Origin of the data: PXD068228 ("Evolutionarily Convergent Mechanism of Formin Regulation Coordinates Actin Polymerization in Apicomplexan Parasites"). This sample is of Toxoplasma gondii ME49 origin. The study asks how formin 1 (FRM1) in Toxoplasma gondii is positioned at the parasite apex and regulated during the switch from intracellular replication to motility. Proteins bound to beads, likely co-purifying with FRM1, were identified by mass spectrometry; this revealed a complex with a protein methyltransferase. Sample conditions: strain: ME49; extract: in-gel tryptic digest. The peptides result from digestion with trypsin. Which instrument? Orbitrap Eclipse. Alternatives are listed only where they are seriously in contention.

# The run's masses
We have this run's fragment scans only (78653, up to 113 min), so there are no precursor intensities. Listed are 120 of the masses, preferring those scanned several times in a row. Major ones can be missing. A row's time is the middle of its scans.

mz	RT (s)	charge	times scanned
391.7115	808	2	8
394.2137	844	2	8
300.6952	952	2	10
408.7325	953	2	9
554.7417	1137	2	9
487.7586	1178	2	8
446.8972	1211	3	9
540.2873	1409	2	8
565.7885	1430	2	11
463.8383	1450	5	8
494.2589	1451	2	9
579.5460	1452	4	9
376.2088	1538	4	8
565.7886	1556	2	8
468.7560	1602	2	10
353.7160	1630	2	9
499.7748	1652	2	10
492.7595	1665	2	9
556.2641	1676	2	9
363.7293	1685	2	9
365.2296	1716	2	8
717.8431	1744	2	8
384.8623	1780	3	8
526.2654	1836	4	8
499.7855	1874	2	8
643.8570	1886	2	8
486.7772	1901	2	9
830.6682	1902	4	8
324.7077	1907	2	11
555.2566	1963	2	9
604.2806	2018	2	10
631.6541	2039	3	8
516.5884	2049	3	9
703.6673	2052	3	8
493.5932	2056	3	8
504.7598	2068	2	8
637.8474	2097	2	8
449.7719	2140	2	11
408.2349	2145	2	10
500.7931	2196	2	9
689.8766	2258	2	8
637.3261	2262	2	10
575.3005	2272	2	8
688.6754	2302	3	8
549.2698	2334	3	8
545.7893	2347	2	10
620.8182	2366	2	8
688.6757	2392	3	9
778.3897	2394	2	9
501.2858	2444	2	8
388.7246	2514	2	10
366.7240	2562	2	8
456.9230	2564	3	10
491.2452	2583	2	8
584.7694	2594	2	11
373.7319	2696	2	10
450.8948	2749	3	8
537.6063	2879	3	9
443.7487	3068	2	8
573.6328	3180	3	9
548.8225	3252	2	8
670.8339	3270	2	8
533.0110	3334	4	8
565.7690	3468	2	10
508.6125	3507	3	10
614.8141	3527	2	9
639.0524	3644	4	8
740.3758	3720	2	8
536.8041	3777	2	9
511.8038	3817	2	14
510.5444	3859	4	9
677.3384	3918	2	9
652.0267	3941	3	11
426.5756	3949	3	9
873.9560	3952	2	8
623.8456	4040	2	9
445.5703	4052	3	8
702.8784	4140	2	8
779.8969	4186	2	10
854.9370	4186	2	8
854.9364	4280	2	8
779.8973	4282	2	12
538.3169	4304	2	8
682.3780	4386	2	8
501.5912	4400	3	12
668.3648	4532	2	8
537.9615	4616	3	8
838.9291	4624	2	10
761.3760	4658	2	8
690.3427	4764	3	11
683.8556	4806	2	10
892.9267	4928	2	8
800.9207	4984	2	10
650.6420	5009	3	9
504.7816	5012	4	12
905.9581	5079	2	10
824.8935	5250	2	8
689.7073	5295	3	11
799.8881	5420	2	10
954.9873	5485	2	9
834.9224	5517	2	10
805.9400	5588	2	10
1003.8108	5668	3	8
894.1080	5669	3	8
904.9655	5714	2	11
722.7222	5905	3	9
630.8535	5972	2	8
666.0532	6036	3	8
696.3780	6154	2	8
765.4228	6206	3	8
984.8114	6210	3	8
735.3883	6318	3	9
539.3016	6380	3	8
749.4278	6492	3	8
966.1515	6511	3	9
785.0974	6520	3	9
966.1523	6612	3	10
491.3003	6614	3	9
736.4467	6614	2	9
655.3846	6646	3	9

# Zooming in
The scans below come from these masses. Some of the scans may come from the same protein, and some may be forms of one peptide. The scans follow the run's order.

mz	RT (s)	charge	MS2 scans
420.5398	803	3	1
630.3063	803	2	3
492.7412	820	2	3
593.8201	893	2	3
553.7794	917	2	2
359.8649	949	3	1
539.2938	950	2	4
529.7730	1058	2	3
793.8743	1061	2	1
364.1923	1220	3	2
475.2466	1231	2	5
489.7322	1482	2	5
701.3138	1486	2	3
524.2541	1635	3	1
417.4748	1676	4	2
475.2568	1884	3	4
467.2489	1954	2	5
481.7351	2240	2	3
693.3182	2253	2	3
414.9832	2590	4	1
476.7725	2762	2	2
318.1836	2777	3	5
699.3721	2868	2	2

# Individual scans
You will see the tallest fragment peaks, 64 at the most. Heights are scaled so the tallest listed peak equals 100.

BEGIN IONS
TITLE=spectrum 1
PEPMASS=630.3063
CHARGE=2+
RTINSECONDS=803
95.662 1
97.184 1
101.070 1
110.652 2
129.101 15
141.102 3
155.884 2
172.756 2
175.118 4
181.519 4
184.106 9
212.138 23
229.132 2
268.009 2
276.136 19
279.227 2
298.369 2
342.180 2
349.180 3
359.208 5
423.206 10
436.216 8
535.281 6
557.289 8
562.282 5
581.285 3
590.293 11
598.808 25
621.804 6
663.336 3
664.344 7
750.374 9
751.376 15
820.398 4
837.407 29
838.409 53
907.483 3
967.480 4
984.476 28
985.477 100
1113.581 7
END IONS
Ranking:
- M(ox)KFSSQVSSSR | firm, 99%
From: Ribosomal protein RPL26 (RPL26, A0A125YI80)
Labelled peaks: y1 at 175.118, y3 at 349.180, y4 at 436.216, y5 at 535.281, y6 at 663.336, y7 at 750.374, y8 at 837.407, y9 at 984.476, b2 at 276.136, b3 at 423.206, b2-CH4SO at 212.138, b3-CH4SO at 359.208, precursor-NH3^2+ at 621.804, imm(Q) at 101.070

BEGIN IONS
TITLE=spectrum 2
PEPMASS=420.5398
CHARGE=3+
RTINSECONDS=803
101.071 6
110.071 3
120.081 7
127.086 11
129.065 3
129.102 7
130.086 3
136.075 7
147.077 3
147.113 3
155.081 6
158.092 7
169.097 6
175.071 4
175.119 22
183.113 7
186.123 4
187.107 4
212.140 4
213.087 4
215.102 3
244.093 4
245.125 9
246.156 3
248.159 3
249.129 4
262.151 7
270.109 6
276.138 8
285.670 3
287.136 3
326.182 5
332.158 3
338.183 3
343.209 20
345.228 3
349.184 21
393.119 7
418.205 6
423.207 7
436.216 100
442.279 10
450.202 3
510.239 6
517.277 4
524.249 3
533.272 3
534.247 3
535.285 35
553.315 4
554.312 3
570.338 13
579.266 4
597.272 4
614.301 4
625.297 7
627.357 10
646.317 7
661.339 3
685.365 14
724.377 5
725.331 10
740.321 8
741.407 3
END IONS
The same neutral mass as scan 1, in a different charge state and at about the same time. Shared peaks include that scan's b2, b3, y1, y3, y4 and y5.
Ranking:
- M(ox)KFSSQVSSSR | firm, 99%
From: Ribosomal protein RPL26 (RPL26, A0A125YI80)
Labelled peaks: y1 at 175.119, y2 at 262.151, y3 at 349.184, y4 at 436.216, y5 at 535.285, b2 at 276.138, b3 at 423.207, b4 at 510.239, b5 at 597.272, b6 at 725.331, y1-NH3 at 158.092, y2-NH3 at 245.125, y3-NH3 at 332.158, y4-H2O at 418.205, y5-H2O at 517.277, y6-NH3 at 646.317, b2-CH4SO at 212.140, b5-CH4SO at 533.272, b5-H2O at 579.266, b10-H2O^2+ at 534.247, int(SS-CO) at 147.077, int(VS-H2O) at 169.097, int(SS) at 175.071, int(VS) at 187.107, int(FSSQ) at 450.202, imm(Q) at 101.071, imm(F) at 120.081

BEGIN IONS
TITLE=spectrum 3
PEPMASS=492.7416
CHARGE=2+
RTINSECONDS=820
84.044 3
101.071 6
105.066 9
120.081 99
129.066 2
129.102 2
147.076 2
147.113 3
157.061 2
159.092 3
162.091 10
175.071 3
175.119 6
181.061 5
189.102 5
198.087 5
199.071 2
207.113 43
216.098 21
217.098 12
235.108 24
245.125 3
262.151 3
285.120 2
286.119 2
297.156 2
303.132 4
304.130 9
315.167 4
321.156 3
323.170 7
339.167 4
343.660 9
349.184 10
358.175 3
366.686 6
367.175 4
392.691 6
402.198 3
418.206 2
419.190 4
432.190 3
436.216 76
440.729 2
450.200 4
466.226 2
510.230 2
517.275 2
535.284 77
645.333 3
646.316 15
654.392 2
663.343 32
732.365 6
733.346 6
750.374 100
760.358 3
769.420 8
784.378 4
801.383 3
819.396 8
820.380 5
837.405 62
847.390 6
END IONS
Against scan 2, the neutral mass is about 275.13 Da lighter. Shared peaks include scan 2's y1, y2, y3, y4 and y5. Moved by the same mass: that scan's b4 to 235.108 (b2 here), b6 to 450.200 (b4 here).
Ranking:
- FSSQVSSSR | firm, 99%
From: Ribosomal protein RPL26 (RPL26, A0A125YI80)
Labelled peaks: y1 at 175.119, y2 at 262.151, y3 at 349.184, y4 at 436.216, y5 at 535.284, y6 at 663.343, y7 at 750.374, y8 at 837.405, b2 at 235.108, b4 at 450.200, y2-NH3 at 245.125, y4-H2O at 418.206, y4-NH3 at 419.190, y5-H2O at 517.275, y6-H2O at 645.333, y6-NH3 at 646.316, y6-H2O^2+ at 323.170, y7-H2O at 732.365, y7-NH3 at 733.346, y7-H2O^2+ at 366.686, y7-NH3^2+ at 367.175, y8-H2O at 819.396, y8-NH3 at 820.380, b2-H2O at 217.098, b3-H2O at 304.130, b4-H2O at 432.190, a2 at 207.113, int(SS-CO) at 147.076, int(SS-H2O) at 157.061, int(SS) at 175.071, int(SQ-H2O) at 198.087, int(SQ) at 216.098, int(SSQ-H2O) at 285.120, int(SQV-H2O) at 297.156, int(SSQ) at 303.132, int(SQV) at 315.167, int(SSQV) at 402.198, imm(Q-NH3) at 84.044, imm(Q) at 101.071, imm(F) at 120.081

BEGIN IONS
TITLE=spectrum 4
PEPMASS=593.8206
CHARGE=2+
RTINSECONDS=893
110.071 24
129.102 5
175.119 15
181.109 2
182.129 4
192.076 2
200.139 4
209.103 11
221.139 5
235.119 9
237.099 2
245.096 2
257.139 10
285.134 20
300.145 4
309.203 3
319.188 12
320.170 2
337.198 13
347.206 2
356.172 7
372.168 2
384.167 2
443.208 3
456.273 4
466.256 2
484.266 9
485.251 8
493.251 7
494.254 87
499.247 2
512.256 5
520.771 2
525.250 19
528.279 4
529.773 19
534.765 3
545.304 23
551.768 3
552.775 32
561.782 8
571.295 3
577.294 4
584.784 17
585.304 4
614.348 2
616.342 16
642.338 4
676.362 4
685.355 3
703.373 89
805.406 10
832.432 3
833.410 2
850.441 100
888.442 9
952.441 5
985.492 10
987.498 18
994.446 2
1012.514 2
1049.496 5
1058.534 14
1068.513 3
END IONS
Ranking:
- KAHFSAPSSVR | firm, 99%
From: Ribosomal protein RPL26 (RPL26, A0A125YI80)
Labelled peaks: y1 at 175.119, y5 at 545.304, y6 at 616.342, y7 at 703.373, y8 at 850.441, y9 at 987.498, y9^2+ at 494.254, y10 at 1058.534, y10^2+ at 529.773, b2 at 200.139, b3 at 337.198, b4 at 484.266, b5 at 571.295, b6 at 642.338, b10 at 1012.514, y5-NH3 at 528.279, y7-H2O at 685.355, y8-H2O at 832.432, y8-NH3 at 833.410, y9-H2O^2+ at 485.251, y10-H2O^2+ at 520.771, b2-H2O at 182.129, b3-H2O at 319.188, b3-NH3 at 320.170, b4-H2O at 466.256, a3 at 309.203, a4 at 456.273, precursor-NH3^2+ at 585.304, int(AH-CO) at 181.109, int(AH) at 209.103, int(HF-CO) at 257.139, int(HF) at 285.134, int(AHF) at 356.172, int(HFS) at 372.168, imm(H) at 110.071

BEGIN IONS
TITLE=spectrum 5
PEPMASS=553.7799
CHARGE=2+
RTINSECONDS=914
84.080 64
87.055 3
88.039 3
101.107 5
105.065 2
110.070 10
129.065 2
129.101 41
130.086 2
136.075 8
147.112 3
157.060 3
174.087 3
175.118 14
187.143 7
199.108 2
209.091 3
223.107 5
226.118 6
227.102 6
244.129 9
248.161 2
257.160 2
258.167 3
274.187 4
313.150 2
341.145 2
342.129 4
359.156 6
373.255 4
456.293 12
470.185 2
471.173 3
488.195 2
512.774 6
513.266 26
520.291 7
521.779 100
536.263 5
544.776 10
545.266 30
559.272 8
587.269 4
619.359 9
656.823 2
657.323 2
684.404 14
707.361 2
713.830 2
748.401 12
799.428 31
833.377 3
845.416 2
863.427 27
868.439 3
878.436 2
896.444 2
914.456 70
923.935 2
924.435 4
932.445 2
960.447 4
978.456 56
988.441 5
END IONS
Ranking:
- KDDEVM(ox)VVR | firm, 99%
From: Ribosomal protein RPL26 (RPL26, A0A125YI80)
Labelled peaks: y1 at 175.118, y2 at 274.187, y3 at 373.255, y4 at 520.291, y5 at 619.359, y6 at 748.401, y7 at 863.427, y8 at 978.456, b2 at 244.129, b3 at 359.156, b4 at 488.195, b5 at 587.269, b7 at 833.377, b8 at 932.445, y2-NH3 at 257.160, y4-CH4SO at 456.293, y6-CH4SO at 684.404, y7-CH4SO at 799.428, y7-H2O at 845.416, y8-CH4SO at 914.456, y8-H2O at 960.447, b2-H2O at 226.118, b2-NH3 at 227.102, b3-H2O at 341.145, b3-NH3 at 342.129, b4-H2O at 470.185, b4-NH3 at 471.173, b8-CH4SO at 868.439, a1 at 101.107, a5 at 559.272, precursor-CH4SO^2+ at 521.779, precursor-H2O^2+ at 544.776, precursor-NH3^2+ at 545.266, imm(K-NH3) at 84.080, imm(D) at 88.039

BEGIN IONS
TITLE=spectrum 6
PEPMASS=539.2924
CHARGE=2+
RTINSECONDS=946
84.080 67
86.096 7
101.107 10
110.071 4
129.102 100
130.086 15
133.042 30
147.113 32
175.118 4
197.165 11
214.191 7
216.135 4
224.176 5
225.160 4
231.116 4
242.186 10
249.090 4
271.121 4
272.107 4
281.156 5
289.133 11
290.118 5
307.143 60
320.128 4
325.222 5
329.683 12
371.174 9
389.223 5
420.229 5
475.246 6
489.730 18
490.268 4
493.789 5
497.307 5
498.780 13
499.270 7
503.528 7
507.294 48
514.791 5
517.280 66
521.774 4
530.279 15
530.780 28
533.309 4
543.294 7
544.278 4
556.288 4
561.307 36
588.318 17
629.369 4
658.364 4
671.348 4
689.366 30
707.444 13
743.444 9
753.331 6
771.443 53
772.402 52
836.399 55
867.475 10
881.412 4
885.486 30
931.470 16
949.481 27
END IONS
Ranking:
- KIM(ox)TAPLC(cam)K | firm, 99%
From: Ribosomal protein RPL26 (RPL26, A0A125YI80)
Labelled peaks: y1 at 147.113, y2 at 307.143, y3 at 420.229, y4 at 517.280, y5 at 588.318, y6 at 689.366, y7 at 836.399, y8 at 949.481, y8^2+ at 475.246, b2 at 242.186, b3 at 389.223, b4 at 490.268, b5 at 561.307, b5^2+ at 281.156, b6 at 658.364, b6^2+ at 329.683, b7 at 771.443, b8 at 931.470, y1-H2O at 129.102, y1-NH3 at 130.086, y2-H2O at 289.133, y2-NH3 at 290.118, y4-H2O at 499.270, y6-H2O at 671.348, y7-CH4SO at 772.402, y8-CH4SO at 885.486, b2-H2O at 224.176, b2-NH3 at 225.160, b3-CH4SO at 325.222, b5-CH4SO at 497.307, b5-H2O at 543.294, b5-NH3 at 544.278, b7-CH4SO at 707.444, b8-CH4SO at 867.475, a1 at 101.107, a2 at 214.191, a5 at 533.309, a7 at 743.444, precursor-CH4SO^2+ at 507.294, precursor-NH3^2+ at 530.780, int(M(ox)T) at 249.090, int(M(ox)TA) at 320.128, int(PLC(cam)) at 371.174, imm(K-NH3) at 84.080, imm(L/I) at 86.096, imm(C(cam)) at 133.042

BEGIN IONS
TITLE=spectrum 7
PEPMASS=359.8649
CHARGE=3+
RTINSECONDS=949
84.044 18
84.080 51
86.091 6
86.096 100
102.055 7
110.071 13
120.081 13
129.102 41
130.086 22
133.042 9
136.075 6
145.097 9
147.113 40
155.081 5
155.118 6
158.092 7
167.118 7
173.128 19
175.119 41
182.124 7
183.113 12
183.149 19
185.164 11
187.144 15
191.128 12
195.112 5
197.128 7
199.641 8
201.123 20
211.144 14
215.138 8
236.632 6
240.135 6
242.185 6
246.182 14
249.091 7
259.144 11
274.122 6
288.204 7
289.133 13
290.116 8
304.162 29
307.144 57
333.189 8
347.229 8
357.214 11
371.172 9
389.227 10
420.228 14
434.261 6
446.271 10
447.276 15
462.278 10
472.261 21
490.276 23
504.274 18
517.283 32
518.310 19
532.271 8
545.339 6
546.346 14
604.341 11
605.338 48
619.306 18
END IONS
Same neutral mass as scan 6, at another charge and at about the same time. Shared peaks include scan 6's b2, b3, b4, y1, y2, y3 and y4.
Ranking:
- KIM(ox)TAPLC(cam)K | firm, 99%
From: Ribosomal protein RPL26 (RPL26, A0A125YI80)
Labelled peaks: y1 at 147.113, y2 at 307.144, y3 at 420.228, y4 at 517.283, y4^2+ at 259.144, b2 at 242.185, b3 at 389.227, b3^2+ at 195.112, b4 at 490.276, y1-H2O at 129.102, y1-NH3 at 130.086, y2-H2O at 289.133, y2-NH3 at 290.116, b4-H2O at 472.261, b4-H2O^2+ at 236.632, a4 at 462.278, int(PLC(cam)) at 371.172, imm(K-NH3) at 84.080, imm(L/I) at 86.096, imm(C(cam)) at 133.042

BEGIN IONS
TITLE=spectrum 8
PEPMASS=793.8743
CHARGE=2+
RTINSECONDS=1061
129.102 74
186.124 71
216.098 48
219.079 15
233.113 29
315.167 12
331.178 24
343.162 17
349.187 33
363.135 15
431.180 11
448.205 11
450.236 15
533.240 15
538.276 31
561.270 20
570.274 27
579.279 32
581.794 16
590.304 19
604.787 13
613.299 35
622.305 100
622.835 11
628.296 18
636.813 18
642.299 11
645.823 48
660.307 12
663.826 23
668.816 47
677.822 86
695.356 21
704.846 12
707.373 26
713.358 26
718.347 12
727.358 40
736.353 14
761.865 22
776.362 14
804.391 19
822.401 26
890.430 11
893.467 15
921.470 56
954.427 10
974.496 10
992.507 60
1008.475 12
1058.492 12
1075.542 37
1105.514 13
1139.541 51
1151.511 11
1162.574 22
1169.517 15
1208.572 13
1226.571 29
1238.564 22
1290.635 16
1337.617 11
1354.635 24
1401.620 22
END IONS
Ranking:
- GKYTEKDVAM(ox)SQVD | firm, 99%
From: Ribosomal protein RPL26 (RPL26, A0A125YI80)
Labelled peaks: y2 at 233.113, y4 at 448.205, y9 at 1008.475, y11 at 1238.564, y12 at 1401.620, b2 at 186.124, b3 at 349.187, b4 at 450.236, b5 at 579.279, b6 at 707.373, b7 at 822.401, b8 at 921.470, b9 at 992.507, b10 at 1139.541, b10^2+ at 570.274, b11 at 1226.571, b12 at 1354.635, b12^2+ at 677.822, b13^2+ at 727.358, y3-H2O at 343.162, y4-NH3 at 431.180, b3-H2O at 331.178, b5-H2O at 561.270, b7-H2O at 804.391, b9-H2O at 974.496, b10-CH4SO at 1075.542, b11-CH4SO at 1162.574, b11-H2O at 1208.572, b11-H2O^2+ at 604.787, b12-CH4SO at 1290.635, b12-NH3 at 1337.617, b12-H2O^2+ at 668.816, b13-H2O^2+ at 718.347, int(SQ) at 216.098, int(AM(ox)) at 219.079, int(SQV) at 315.167, int(M(ox)SQ) at 363.135

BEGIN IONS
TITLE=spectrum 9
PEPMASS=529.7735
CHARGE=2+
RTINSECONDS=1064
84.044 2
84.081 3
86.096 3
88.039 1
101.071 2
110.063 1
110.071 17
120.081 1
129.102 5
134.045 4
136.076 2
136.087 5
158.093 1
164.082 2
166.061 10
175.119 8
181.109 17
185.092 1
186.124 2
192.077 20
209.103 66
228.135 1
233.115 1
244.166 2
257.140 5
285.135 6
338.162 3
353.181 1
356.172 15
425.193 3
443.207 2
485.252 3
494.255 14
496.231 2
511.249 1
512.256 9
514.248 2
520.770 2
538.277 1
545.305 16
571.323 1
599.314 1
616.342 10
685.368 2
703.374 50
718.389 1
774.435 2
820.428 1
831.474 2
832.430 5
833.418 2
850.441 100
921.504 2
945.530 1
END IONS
Compared with scan 4, this peptide measures about 128.09 Da lighter. Shared peaks include scan 4's y1, y5, y6, y7, y8 and y9^2+. Shifted by that mass: scan 4's b3 to 209.103 (b2 here), b4 to 356.172 (b3 here), b5 to 443.207 (b4 here).
Ranking:
- AHFSAPSSVR | firm, 99%
From: Ribosomal protein RPL26 (RPL26, A0A125YI80)
Labelled peaks: y1 at 175.119, y5 at 545.305, y6 at 616.342, y7 at 703.374, y8 at 850.441, y9^2+ at 494.255, b2 at 209.103, b3 at 356.172, b4 at 443.207, y1-NH3 at 158.093, y6-NH3 at 599.314, y7-H2O at 685.368, y8-H2O at 832.430, y8-NH3 at 833.418, y9-H2O^2+ at 485.252, b3-H2O at 338.162, b4-H2O at 425.193, b5-H2O at 496.231, a2 at 181.109, precursor-H2O^2+ at 520.770, int(PS) at 185.092, int(HF-CO) at 257.140, int(HF) at 285.135, imm(H) at 110.071, imm(F) at 120.081

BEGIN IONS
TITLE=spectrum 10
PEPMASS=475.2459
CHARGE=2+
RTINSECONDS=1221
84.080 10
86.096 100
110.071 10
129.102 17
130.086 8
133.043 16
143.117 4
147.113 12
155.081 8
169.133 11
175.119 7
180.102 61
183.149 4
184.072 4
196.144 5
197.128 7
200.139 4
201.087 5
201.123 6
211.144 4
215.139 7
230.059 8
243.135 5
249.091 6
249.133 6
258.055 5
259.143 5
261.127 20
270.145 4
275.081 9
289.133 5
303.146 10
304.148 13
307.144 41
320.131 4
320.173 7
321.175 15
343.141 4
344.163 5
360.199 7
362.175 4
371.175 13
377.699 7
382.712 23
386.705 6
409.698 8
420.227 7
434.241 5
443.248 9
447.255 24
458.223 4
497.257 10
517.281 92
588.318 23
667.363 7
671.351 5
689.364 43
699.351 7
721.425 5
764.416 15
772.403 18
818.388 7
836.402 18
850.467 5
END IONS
Relative to scan 6, this peptide measures about 128.09 Da lighter. Shared peaks include scan 6's y1, y2, y3, y4, y5, y6 and y7. Moved by the same mass: that scan's b3 to 261.127 (b2 here), b4 to 362.175 (b3 here).
Ranking:
- IM(ox)TAPLC(cam)K | firm, 99%
From: Ribosomal protein RPL26 (RPL26, A0A125YI80)
Labelled peaks: y1 at 147.113, y2 at 307.144, y3 at 420.227, y4 at 517.281, y4^2+ at 259.143, y5 at 588.318, y6 at 689.364, y7 at 836.402, b2 at 261.127, b3 at 362.175, y1-H2O at 129.102, y1-NH3 at 130.086, y2-H2O at 289.133, y6-H2O at 671.351, y7-CH4SO at 772.403, y7-H2O at 818.388, y7-H2O^2+ at 409.698, b2-CH4SO at 197.128, b3-H2O at 344.163, precursor-CH4SO^2+ at 443.248, int(PL-CO) at 183.149, int(PL) at 211.144, int(M(ox)T) at 249.091, int(TAP) at 270.145, int(PLC(cam)) at 371.175, imm(K-NH3) at 84.080, imm(L/I) at 86.096, imm(C(cam)) at 133.043

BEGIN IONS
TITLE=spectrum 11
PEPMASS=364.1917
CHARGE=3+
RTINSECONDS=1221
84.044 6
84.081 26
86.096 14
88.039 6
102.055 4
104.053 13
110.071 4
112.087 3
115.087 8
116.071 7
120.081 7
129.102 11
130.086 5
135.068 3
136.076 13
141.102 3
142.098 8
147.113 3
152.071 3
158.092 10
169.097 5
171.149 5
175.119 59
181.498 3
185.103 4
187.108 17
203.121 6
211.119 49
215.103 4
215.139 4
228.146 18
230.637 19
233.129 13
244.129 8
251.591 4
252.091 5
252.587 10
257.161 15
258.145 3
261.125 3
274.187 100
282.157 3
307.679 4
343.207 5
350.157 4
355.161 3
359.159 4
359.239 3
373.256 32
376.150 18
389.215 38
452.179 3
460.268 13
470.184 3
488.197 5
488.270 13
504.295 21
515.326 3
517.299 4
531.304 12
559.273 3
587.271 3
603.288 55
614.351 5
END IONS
Against scan 5, the neutral mass is about 15.99 Da lighter. Recurring here: scan 5's b2, b3, b4, b5, y1, y2 and y3. Shifted by that mass: scan 5's y4 to 504.295.
Ranking:
- KDDEVMVVR | firm, 99%
From: Ribosomal protein RPL26 (RPL26, A0A125YI80)
Labelled peaks: y1 at 175.119, y2 at 274.187, y3 at 373.256, y4 at 504.295, b2 at 244.129, b3 at 359.159, b4 at 488.197, b5 at 587.271, y1-NH3 at 158.092, y2-NH3 at 257.161, b4-H2O at 470.184, a5 at 559.273, imm(E-H2O) at 84.044, imm(K-NH3) at 84.081, imm(D) at 88.039, imm(E) at 102.055, imm(M) at 104.053, imm(R-NH3) at 112.087

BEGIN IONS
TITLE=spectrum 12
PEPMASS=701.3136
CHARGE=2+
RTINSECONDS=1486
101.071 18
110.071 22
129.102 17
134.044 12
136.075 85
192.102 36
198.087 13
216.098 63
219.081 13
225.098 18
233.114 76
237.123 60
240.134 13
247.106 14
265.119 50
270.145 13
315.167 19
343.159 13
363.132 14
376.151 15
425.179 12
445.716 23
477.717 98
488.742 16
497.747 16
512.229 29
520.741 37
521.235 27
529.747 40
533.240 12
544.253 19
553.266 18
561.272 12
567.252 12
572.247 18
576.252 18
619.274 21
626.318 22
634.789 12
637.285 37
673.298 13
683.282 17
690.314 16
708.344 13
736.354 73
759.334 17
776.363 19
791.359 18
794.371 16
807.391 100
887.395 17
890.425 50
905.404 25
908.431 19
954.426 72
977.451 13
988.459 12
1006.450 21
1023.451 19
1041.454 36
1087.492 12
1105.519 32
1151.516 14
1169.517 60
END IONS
Compared with scan 8, the neutral mass is about 185.12 Da lighter. The peaks in common include scan 8's y2. Moved by the same mass: that scan's b4 to 265.119 (b2 here), b7 to 637.285 (b5 here), b8 to 736.354 (b6 here), b9 to 807.391 (b7 here), b10 to 954.426 (b8 here).
Ranking:
- YTEKDVAM(ox)SQVD | firm, 99%
From: Ribosomal protein RPL26 (RPL26, A0A125YI80)
Labelled peaks: y1 at 134.044, y2 at 233.114, b2 at 265.119, b5 at 637.285, b6 at 736.354, b7 at 807.391, b8 at 954.426, b8^2+ at 477.717, b9 at 1041.454, b9^2+ at 521.235, b10 at 1169.517, y3-H2O at 343.159, b2-H2O at 247.106, b3-H2O at 376.151, b5-H2O at 619.274, b8-CH4SO at 890.425, b9-H2O at 1023.451, b9-H2O^2+ at 512.229, b10-CH4SO at 1105.519, b10-H2O at 1151.516, b10-H2O^2+ at 576.252, a2 at 237.123, int(SQ-H2O) at 198.087, int(SQ) at 216.098, int(AM(ox)) at 219.081, int(SQV) at 315.167, int(M(ox)SQ) at 363.132, imm(Q) at 101.071, imm(Y) at 136.075

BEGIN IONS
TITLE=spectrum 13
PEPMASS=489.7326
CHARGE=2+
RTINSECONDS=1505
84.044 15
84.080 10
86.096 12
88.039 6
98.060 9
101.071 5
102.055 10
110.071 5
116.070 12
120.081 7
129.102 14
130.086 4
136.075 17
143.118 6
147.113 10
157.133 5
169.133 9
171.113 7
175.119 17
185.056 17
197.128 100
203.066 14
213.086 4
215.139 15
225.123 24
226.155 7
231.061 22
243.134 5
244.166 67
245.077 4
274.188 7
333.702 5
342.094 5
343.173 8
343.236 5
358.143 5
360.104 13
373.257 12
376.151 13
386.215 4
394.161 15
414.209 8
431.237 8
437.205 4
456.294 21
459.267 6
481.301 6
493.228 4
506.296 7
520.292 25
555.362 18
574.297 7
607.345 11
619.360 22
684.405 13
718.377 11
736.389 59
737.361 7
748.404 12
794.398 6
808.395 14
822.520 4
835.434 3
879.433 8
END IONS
Compared with scan 5, the neutral mass is about 128.09 Da lighter. Recurring here: scan 5's y1, y2, y3, y4, y5 and y6. Shifted by that mass: scan 5's b3 to 231.061 (b2 here), b4 to 360.104 (b3 here).
Ranking:
- DDEVM(ox)VVR | firm, 99%
From: Ribosomal protein RPL26 (RPL26, A0A125YI80)
Labelled peaks: y1 at 175.119, y2 at 274.188, y3 at 373.257, y4 at 520.292, y5 at 619.360, y6 at 748.404, b2 at 231.061, b3 at 360.104, y4-CH4SO at 456.294, y5-CH4SO at 555.362, y6-CH4SO at 684.405, b3-H2O at 342.094, a1 at 88.039, a2 at 203.066, imm(E-H2O) at 84.044, imm(E) at 102.055

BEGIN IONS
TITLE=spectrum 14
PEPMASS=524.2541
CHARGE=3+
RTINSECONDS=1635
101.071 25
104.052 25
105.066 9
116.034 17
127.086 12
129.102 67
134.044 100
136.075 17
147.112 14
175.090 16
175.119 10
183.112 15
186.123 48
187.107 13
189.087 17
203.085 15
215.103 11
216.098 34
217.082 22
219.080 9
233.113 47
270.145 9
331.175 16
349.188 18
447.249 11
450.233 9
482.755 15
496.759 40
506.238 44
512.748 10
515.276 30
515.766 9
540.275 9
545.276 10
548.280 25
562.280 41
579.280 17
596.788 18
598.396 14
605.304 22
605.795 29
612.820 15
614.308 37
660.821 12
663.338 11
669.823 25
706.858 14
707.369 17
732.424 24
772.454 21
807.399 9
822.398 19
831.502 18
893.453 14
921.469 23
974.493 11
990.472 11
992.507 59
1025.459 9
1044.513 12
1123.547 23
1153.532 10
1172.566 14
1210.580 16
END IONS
Relative to scan 8, this peptide measures about 15.99 Da lighter. Recurring here: that scan's b3, b4, b5, b6, b7, b8, b9 and y2. Shifted by that mass, divided by the ion's charge: scan 8's b10 to 1123.547, b10^2+ to 562.280, b11 to 1210.580, b12^2+ to 669.823.
Ranking:
- GKYTEKDVAMSQVD | firm, 99%
From: Ribosomal protein RPL26 (RPL26, A0A125YI80)
Labelled peaks: y1 at 134.044, y2 at 233.113, b2 at 186.123, b3 at 349.188, b4 at 450.233, b5 at 579.280, b6 at 707.369, b7 at 822.398, b8 at 921.469, b9 at 992.507, b9^2+ at 496.759, b10 at 1123.547, b10^2+ at 562.280, b11 at 1210.580, b11^2+ at 605.795, b12^2+ at 669.823, y1-H2O at 116.034, y2-H2O at 215.103, b3-H2O at 331.175, b9-H2O at 974.493, b11-H2O^2+ at 596.788, b12-H2O^2+ at 660.821, int(AM-CO) at 175.090, int(AM) at 203.085, int(SQ) at 216.098, int(MS) at 219.080, imm(Q) at 101.071, imm(M) at 104.052, imm(Y) at 136.075

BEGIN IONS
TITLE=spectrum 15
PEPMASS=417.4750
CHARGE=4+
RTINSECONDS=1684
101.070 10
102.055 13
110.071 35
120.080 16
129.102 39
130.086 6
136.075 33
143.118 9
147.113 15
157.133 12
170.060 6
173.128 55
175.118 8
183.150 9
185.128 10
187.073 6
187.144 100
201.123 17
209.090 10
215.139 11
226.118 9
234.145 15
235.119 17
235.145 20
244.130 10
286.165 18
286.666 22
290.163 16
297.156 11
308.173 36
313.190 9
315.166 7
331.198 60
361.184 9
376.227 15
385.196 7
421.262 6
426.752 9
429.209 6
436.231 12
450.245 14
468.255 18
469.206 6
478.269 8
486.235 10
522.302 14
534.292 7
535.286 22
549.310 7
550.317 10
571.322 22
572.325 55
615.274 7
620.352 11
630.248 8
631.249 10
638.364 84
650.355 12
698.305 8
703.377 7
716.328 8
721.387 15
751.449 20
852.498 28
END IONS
Ranking:
- DKANGETVTIGIHPSK | firm, 99%
From: Ribosomal protein RPL26 (RPL26, A0A125YI80)
Labelled peaks: y1 at 147.113, y2 at 234.145, y3 at 331.198, y4 at 468.255, y6 at 638.364, y7 at 751.449, y7^2+ at 376.227, y8 at 852.498, y8^2+ at 426.752, b2 at 244.130, b3 at 315.166, b4 at 429.209, b5 at 486.235, b6 at 615.274, b7 at 716.328, y1-H2O at 129.102, y1-NH3 at 130.086, y3-H2O at 313.190, y4-H2O at 450.245, y6-H2O at 620.352, y14-H2O^2+ at 703.377, b2-H2O at 226.118, b3-H2O at 297.156, b5-NH3 at 469.206, b7-H2O at 698.305, int(GIH) at 308.173, imm(E) at 102.055, imm(H) at 110.071

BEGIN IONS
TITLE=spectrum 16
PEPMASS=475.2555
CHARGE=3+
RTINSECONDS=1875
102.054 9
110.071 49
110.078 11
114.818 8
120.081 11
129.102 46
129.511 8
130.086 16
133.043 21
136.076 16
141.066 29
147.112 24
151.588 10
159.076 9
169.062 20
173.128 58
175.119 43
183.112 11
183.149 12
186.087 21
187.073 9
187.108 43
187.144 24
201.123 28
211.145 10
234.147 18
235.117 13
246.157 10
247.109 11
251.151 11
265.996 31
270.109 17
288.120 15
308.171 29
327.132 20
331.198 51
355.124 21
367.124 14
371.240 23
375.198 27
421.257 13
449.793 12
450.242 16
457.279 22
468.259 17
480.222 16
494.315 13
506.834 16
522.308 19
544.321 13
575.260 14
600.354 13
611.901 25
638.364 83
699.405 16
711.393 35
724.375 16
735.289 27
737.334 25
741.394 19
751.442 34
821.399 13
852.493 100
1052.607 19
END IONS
Relative to scan 15, the neutral mass is about 243.13 Da lighter. Shared peaks include scan 15's y1, y2, y3, y4, y6, y7 and y8. Shifted by that mass: scan 15's b4 to 186.087 (b2 here).
Ranking:
- ANGETVTIGIHPSK | firm, 99%
From: Ribosomal protein RPL26 (RPL26, A0A125YI80)
Labelled peaks: y1 at 147.112, y2 at 234.147, y3 at 331.198, y4 at 468.259, y6 at 638.364, y7 at 751.442, y8 at 852.493, y10 at 1052.607, b2 at 186.087, y1-H2O at 129.102, y1-NH3 at 130.086, y4-H2O at 450.242, b2-NH3 at 169.062, b4-NH3 at 355.124, int(GET-H2O) at 270.109, int(GET) at 288.120, int(GIH) at 308.171, int(IGIH) at 421.257, imm(E) at 102.054, imm(H) at 110.071

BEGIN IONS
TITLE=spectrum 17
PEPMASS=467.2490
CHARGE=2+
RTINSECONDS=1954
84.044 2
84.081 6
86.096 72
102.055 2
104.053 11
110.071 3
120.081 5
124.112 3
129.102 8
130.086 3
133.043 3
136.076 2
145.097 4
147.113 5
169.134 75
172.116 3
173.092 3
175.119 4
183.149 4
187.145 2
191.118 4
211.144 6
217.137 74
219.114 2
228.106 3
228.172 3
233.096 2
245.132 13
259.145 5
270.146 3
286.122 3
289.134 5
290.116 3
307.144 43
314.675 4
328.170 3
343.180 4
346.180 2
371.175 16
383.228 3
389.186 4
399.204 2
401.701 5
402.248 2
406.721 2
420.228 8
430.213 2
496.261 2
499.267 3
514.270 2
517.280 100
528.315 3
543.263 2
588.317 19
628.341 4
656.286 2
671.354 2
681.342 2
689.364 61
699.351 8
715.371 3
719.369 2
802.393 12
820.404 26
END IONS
Relative to scan 10, the neutral mass is about 15.99 Da lighter. Recurring here: scan 10's y1, y2, y3, y4, y4^2+, y5 and y6. Shifted by that mass: that scan's b2 to 245.132, b3 to 346.180, y7 to 820.404.
Ranking:
- IMTAPLC(cam)K | firm, 99%
From: Ribosomal protein RPL26 (RPL26, A0A125YI80)
Labelled peaks: y1 at 147.113, y2 at 307.144, y3 at 420.228, y4 at 517.280, y4^2+ at 259.145, y5 at 588.317, y6 at 689.364, y7 at 820.404, b2 at 245.132, b3 at 346.180, b5 at 514.270, y1-H2O at 129.102, y1-NH3 at 130.086, y2-H2O at 289.134, y2-NH3 at 290.116, y4-H2O at 499.267, y6-H2O at 671.354, y7-H2O at 802.393, y7-H2O^2+ at 401.701, b3-H2O at 328.170, b4-H2O at 399.204, b5-H2O at 496.261, a2 at 217.137, int(TA-CO) at 145.097, int(TA) at 173.092, int(PL-CO) at 183.149, int(PL) at 211.144, int(MT) at 233.096, int(TAP) at 270.146, int(PLC(cam)) at 371.175, int(TAPL) at 383.228, imm(K-NH3) at 84.081, imm(L/I) at 86.096, imm(M) at 104.053, imm(C(cam)) at 133.043

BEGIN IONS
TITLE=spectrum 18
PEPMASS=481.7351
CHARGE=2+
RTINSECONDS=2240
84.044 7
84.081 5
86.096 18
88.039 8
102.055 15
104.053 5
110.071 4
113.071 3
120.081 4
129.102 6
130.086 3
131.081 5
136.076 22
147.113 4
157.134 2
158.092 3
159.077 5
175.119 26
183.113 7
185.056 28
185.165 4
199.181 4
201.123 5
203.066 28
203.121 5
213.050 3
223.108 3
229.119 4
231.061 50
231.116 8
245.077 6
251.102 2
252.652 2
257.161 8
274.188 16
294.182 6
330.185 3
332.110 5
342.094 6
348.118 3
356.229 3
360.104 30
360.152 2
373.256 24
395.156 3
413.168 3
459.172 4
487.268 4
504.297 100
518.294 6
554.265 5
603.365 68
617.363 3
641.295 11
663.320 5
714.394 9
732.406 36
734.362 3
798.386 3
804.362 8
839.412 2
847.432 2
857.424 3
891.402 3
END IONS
Relative to scan 13, the neutral mass is about 16.00 Da lighter. Shared peaks include scan 13's b2, b3, y1, y2 and y3. Moved by the same mass: scan 13's y4 to 504.297, y5 to 603.365, y6 to 732.406.
Ranking:
- DDEVMVVR | firm, 99%
From: Ribosomal protein RPL26 (RPL26, A0A125YI80)
Labelled peaks: y1 at 175.119, y2 at 274.188, y3 at 373.256, y4 at 504.297, y4^2+ at 252.652, y5 at 603.365, y6 at 732.406, y7 at 847.432, b2 at 231.061, b3 at 360.104, b4 at 459.172, y1-NH3 at 158.092, y2-NH3 at 257.161, y3-NH3 at 356.229, y4-NH3 at 487.268, y6-H2O at 714.394, b2-H2O at 213.050, b3-H2O at 342.094, a1 at 88.039, a2 at 203.066, a3 at 332.110, int(EV-CO) at 201.123, int(VM-CO) at 203.121, int(EV) at 229.119, int(VM) at 231.116, int(DE) at 245.077, int(VMV) at 330.185, imm(E-H2O) at 84.044, imm(E) at 102.055, imm(M) at 104.053

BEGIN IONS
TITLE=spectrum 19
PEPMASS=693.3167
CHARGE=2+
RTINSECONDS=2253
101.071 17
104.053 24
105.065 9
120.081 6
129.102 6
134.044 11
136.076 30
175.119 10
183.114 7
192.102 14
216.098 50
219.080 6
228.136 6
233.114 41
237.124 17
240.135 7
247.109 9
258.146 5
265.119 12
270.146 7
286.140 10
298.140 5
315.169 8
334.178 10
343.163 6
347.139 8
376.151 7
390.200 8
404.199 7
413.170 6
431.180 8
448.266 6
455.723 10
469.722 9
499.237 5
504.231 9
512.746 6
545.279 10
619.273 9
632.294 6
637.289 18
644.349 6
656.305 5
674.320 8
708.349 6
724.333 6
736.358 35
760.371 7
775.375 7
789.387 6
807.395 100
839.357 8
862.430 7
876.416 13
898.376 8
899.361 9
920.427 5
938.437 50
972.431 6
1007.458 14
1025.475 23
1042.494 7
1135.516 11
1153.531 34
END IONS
Against scan 12, this peptide measures about 15.99 Da lighter. Recurring here: scan 12's b2, b5, b6, b7, y1 and y2. Moved by the same mass, divided by the ion's charge: scan 12's b8 to 938.437, b8^2+ to 469.722, b9 to 1025.475, b10 to 1153.531.
Ranking:
- YTEKDVAMSQVD | firm, 99%
From: Ribosomal protein RPL26 (RPL26, A0A125YI80)
Labelled peaks: y1 at 134.044, y2 at 233.114, b2 at 265.119, b5 at 637.289, b6 at 736.358, b7 at 807.395, b7^2+ at 404.199, b8 at 938.437, b8^2+ at 469.722, b9 at 1025.475, b10 at 1153.531, y3-H2O at 343.163, y4-NH3 at 431.180, b2-H2O at 247.109, b3-H2O at 376.151, b5-H2O at 619.273, b7-H2O at 789.387, b8-H2O at 920.427, b9-H2O at 1007.458, b9-H2O^2+ at 504.231, b10-H2O at 1135.516, a2 at 237.124, int(SQ) at 216.098, int(MS) at 219.080, int(QV) at 228.136, int(EK-H2O) at 240.135, int(EK) at 258.146, int(DVA) at 286.140, int(SQV) at 315.169, int(MSQ) at 347.139, imm(Q) at 101.071, imm(M) at 104.053, imm(Y) at 136.076

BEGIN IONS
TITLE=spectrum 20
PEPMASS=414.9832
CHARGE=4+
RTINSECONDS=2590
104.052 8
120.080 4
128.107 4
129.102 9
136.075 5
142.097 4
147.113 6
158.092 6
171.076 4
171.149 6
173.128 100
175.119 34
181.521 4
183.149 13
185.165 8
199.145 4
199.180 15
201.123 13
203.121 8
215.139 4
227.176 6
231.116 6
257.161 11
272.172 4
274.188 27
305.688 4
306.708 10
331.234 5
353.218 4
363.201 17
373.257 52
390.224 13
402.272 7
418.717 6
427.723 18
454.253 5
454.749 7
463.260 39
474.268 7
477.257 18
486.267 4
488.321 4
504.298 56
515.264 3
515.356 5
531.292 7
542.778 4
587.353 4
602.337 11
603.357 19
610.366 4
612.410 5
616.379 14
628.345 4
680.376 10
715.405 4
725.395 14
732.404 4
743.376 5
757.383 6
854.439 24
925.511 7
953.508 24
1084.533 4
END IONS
Relative to scan 11, this peptide measures about 566.35 Da heavier. Recurring here: scan 11's y1, y2, y3 and y4. Moved by the same mass: that scan's b3 to 925.511 (b8 here).
Ranking:
- SLPIRKDDEVMVVR | firm, 99%
From: Ribosomal protein RPL26 (RPL26, A0A125YI80)
Labelled peaks: y1 at 175.119, y2 at 274.188, y3 at 373.257, y4 at 504.298, y5 at 603.357, y6 at 732.404, y11^2+ at 680.376, y12^3+ at 486.267, b2 at 201.123, b8 at 925.511, b8^2+ at 463.260, y1-NH3 at 158.092, y2-NH3 at 257.161, b8-H2O^2+ at 454.253, b8-NH3^2+ at 454.749, a2 at 173.128, int(VV-CO) at 171.149, int(VV) at 199.145, int(VM-CO) at 203.121, int(VM) at 231.116, int(PIRKD) at 610.366, int(PIRKDD) at 725.395, imm(M) at 104.052

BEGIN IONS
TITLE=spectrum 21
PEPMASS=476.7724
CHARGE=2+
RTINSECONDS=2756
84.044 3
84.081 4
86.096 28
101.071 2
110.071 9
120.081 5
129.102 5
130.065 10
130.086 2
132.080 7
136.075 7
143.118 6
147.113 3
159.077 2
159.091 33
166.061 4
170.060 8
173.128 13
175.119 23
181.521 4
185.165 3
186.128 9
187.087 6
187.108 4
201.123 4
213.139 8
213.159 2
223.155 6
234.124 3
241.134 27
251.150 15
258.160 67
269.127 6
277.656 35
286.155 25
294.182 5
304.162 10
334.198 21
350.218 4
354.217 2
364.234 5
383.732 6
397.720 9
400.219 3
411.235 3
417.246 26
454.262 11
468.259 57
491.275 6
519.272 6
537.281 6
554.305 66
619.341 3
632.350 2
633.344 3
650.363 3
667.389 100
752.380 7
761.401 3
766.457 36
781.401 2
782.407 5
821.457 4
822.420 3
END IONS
Ranking:
- WVIHIER | firm, 99%
From: Ribosomal protein RPL26 (RPL26, A0A125YI80)
Labelled peaks: y1 at 175.119, y2 at 304.162, y3 at 417.246, y4 at 554.305, y4^2+ at 277.656, y5 at 667.389, y5^2+ at 334.198, y6 at 766.457, y6^2+ at 383.732, b2 at 286.155, y3-NH3 at 400.219, y4-NH3 at 537.281, y5-NH3 at 650.363, a2 at 258.160, precursor-NH3^2+ at 468.259, int(VI-CO) at 185.165, int(VI) at 213.159, int(IH-CO) at 223.155, int(IH) at 251.150, int(VIH) at 350.218, int(IHI) at 364.234, imm(E-H2O) at 84.044, imm(L/I) at 86.096, imm(H) at 110.071, imm(W) at 159.091

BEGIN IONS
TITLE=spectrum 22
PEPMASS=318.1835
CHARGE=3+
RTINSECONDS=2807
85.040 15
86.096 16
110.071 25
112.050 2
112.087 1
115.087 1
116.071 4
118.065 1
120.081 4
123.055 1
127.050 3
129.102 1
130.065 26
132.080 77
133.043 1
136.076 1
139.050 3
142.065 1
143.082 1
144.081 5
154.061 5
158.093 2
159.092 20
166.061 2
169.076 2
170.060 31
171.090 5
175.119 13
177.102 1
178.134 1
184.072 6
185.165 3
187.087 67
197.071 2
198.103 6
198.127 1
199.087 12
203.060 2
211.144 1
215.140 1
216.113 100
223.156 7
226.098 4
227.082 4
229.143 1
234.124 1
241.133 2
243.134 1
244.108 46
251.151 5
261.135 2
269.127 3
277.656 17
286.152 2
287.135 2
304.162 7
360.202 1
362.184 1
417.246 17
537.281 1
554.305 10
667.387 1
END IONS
The same neutral mass as scan 21, at another charge. The peaks in common include that scan's b2, y1, y2, y3, y4, y4^2+ and y5.
Ranking:
- WVIHIER | firm, 99%
From: Ribosomal protein RPL26 (RPL26, A0A125YI80)
Labelled peaks: y1 at 175.119, y2 at 304.162, y3 at 417.246, y4 at 554.305, y4^2+ at 277.656, y5 at 667.387, b2 at 286.152, y1-NH3 at 158.093, y2-NH3 at 287.135, y4-NH3 at 537.281, imm(L/I) at 86.096, imm(H) at 110.071, imm(R-NH3) at 112.087, imm(W) at 159.092

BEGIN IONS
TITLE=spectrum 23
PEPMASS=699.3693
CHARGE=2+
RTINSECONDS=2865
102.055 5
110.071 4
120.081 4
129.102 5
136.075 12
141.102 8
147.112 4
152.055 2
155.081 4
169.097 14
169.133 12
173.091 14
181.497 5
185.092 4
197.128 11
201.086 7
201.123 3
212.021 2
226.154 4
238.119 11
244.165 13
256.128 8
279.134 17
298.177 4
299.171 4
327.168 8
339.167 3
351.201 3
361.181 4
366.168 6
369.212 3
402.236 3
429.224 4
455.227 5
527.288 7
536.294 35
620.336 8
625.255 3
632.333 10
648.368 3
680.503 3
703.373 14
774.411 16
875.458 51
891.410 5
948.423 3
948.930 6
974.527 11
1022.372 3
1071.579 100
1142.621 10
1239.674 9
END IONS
Ranking:
- ASPAPVTAASALGER | good, 90%
From: Protein fam50a, putative (TGME49_253950, S8GIT0)
Labelled peaks: y3 at 361.181, y6 at 632.333, y7 at 703.373, y8 at 774.411, y9 at 875.458, y10 at 974.527, y11 at 1071.579, y11^2+ at 536.294, y12 at 1142.621, y13 at 1239.674, y13^2+ at 620.336, b3 at 256.128, b4 at 327.168, y5-H2O at 527.288, y9-H2O^2+ at 429.224, b3-H2O at 238.119, a4 at 299.171, int(PA-CO) at 141.102, int(TA-H2O) at 155.081, int(PA) at 169.097, int(PV-CO) at 169.133, int(TA) at 173.091, int(SP) at 185.092, int(PV) at 197.128, int(VT) at 201.123, int(PVT) at 298.177, int(APVT) at 369.212, imm(E) at 102.055

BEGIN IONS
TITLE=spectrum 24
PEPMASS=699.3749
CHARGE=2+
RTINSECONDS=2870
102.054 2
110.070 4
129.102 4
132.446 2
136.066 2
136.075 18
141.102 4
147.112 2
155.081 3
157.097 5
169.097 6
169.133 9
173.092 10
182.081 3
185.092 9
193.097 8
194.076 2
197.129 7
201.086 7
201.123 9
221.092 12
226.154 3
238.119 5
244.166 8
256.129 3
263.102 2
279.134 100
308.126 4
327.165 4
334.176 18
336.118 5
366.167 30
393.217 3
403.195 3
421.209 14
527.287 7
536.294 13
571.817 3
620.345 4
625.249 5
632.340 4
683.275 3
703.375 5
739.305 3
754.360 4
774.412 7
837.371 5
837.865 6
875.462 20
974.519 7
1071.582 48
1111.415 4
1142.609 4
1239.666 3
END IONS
Same precursor as scan 23 and at about the same time. Recurring here: scan 23's y8, y9, y10, y11, y11^2+, y12, y13 and y13^2+.
Ranking:
- ASPAPVTAASALGER | firm, 99%
From: Protein fam50a, putative (TGME49_253950, S8GIT0)
Labelled peaks: y6 at 632.340, y7 at 703.375, y8 at 774.412, y9 at 875.462, y10 at 974.519, y11 at 1071.582, y11^2+ at 536.294, y12 at 1142.609, y12^2+ at 571.817, y13 at 1239.666, y13^2+ at 620.345, b3 at 256.129, b4 at 327.165, y5-H2O at 527.287, b3-H2O at 238.119, imm(E) at 102.054

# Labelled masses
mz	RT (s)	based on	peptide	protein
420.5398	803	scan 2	M(ox)KFSSQVSSSR	RPL26
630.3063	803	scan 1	M(ox)KFSSQVSSSR	RPL26
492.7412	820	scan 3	FSSQVSSSR	RPL26
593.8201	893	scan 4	KAHFSAPSSVR	RPL26
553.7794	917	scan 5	KDDEVM(ox)VVR	RPL26
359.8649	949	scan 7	KIM(ox)TAPLC(cam)K	RPL26
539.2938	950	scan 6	KIM(ox)TAPLC(cam)K	RPL26
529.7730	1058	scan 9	AHFSAPSSVR	RPL26
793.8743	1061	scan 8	GKYTEKDVAM(ox)SQVD	RPL26
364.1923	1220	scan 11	KDDEVMVVR	RPL26
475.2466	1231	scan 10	IM(ox)TAPLC(cam)K	RPL26
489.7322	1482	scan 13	DDEVM(ox)VVR	RPL26
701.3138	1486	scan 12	YTEKDVAM(ox)SQVD	RPL26
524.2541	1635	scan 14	GKYTEKDVAMSQVD	RPL26
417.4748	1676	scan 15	DKANGETVTIGIHPSK	RPL26
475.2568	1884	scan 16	ANGETVTIGIHPSK	RPL26
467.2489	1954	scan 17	IMTAPLC(cam)K	RPL26
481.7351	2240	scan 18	DDEVMVVR	RPL26
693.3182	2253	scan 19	YTEKDVAMSQVD	RPL26
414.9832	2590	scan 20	SLPIRKDDEVMVVR	RPL26
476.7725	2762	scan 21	WVIHIER	RPL26
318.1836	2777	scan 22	WVIHIER	RPL26
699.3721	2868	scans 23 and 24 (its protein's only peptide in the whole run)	ASPAPVTAASALGER	Protein fam50a, putative (S8GIT0) (rests on one peptide)

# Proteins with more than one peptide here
- Scans 1, 2, 3, 4, 5, 6, 7, 8, 9, 10, 11, 12, 13, 14, 15, 16, 17, 18, 19, 20, 21 and 22: 14 peptides of Ribosomal protein RPL26 (RPL26, A0A125YI80). These scans cover residues 1-11, 16-26, 28-36, 46-59, 77-83, 87-102 and 128-141 of its 141 residues.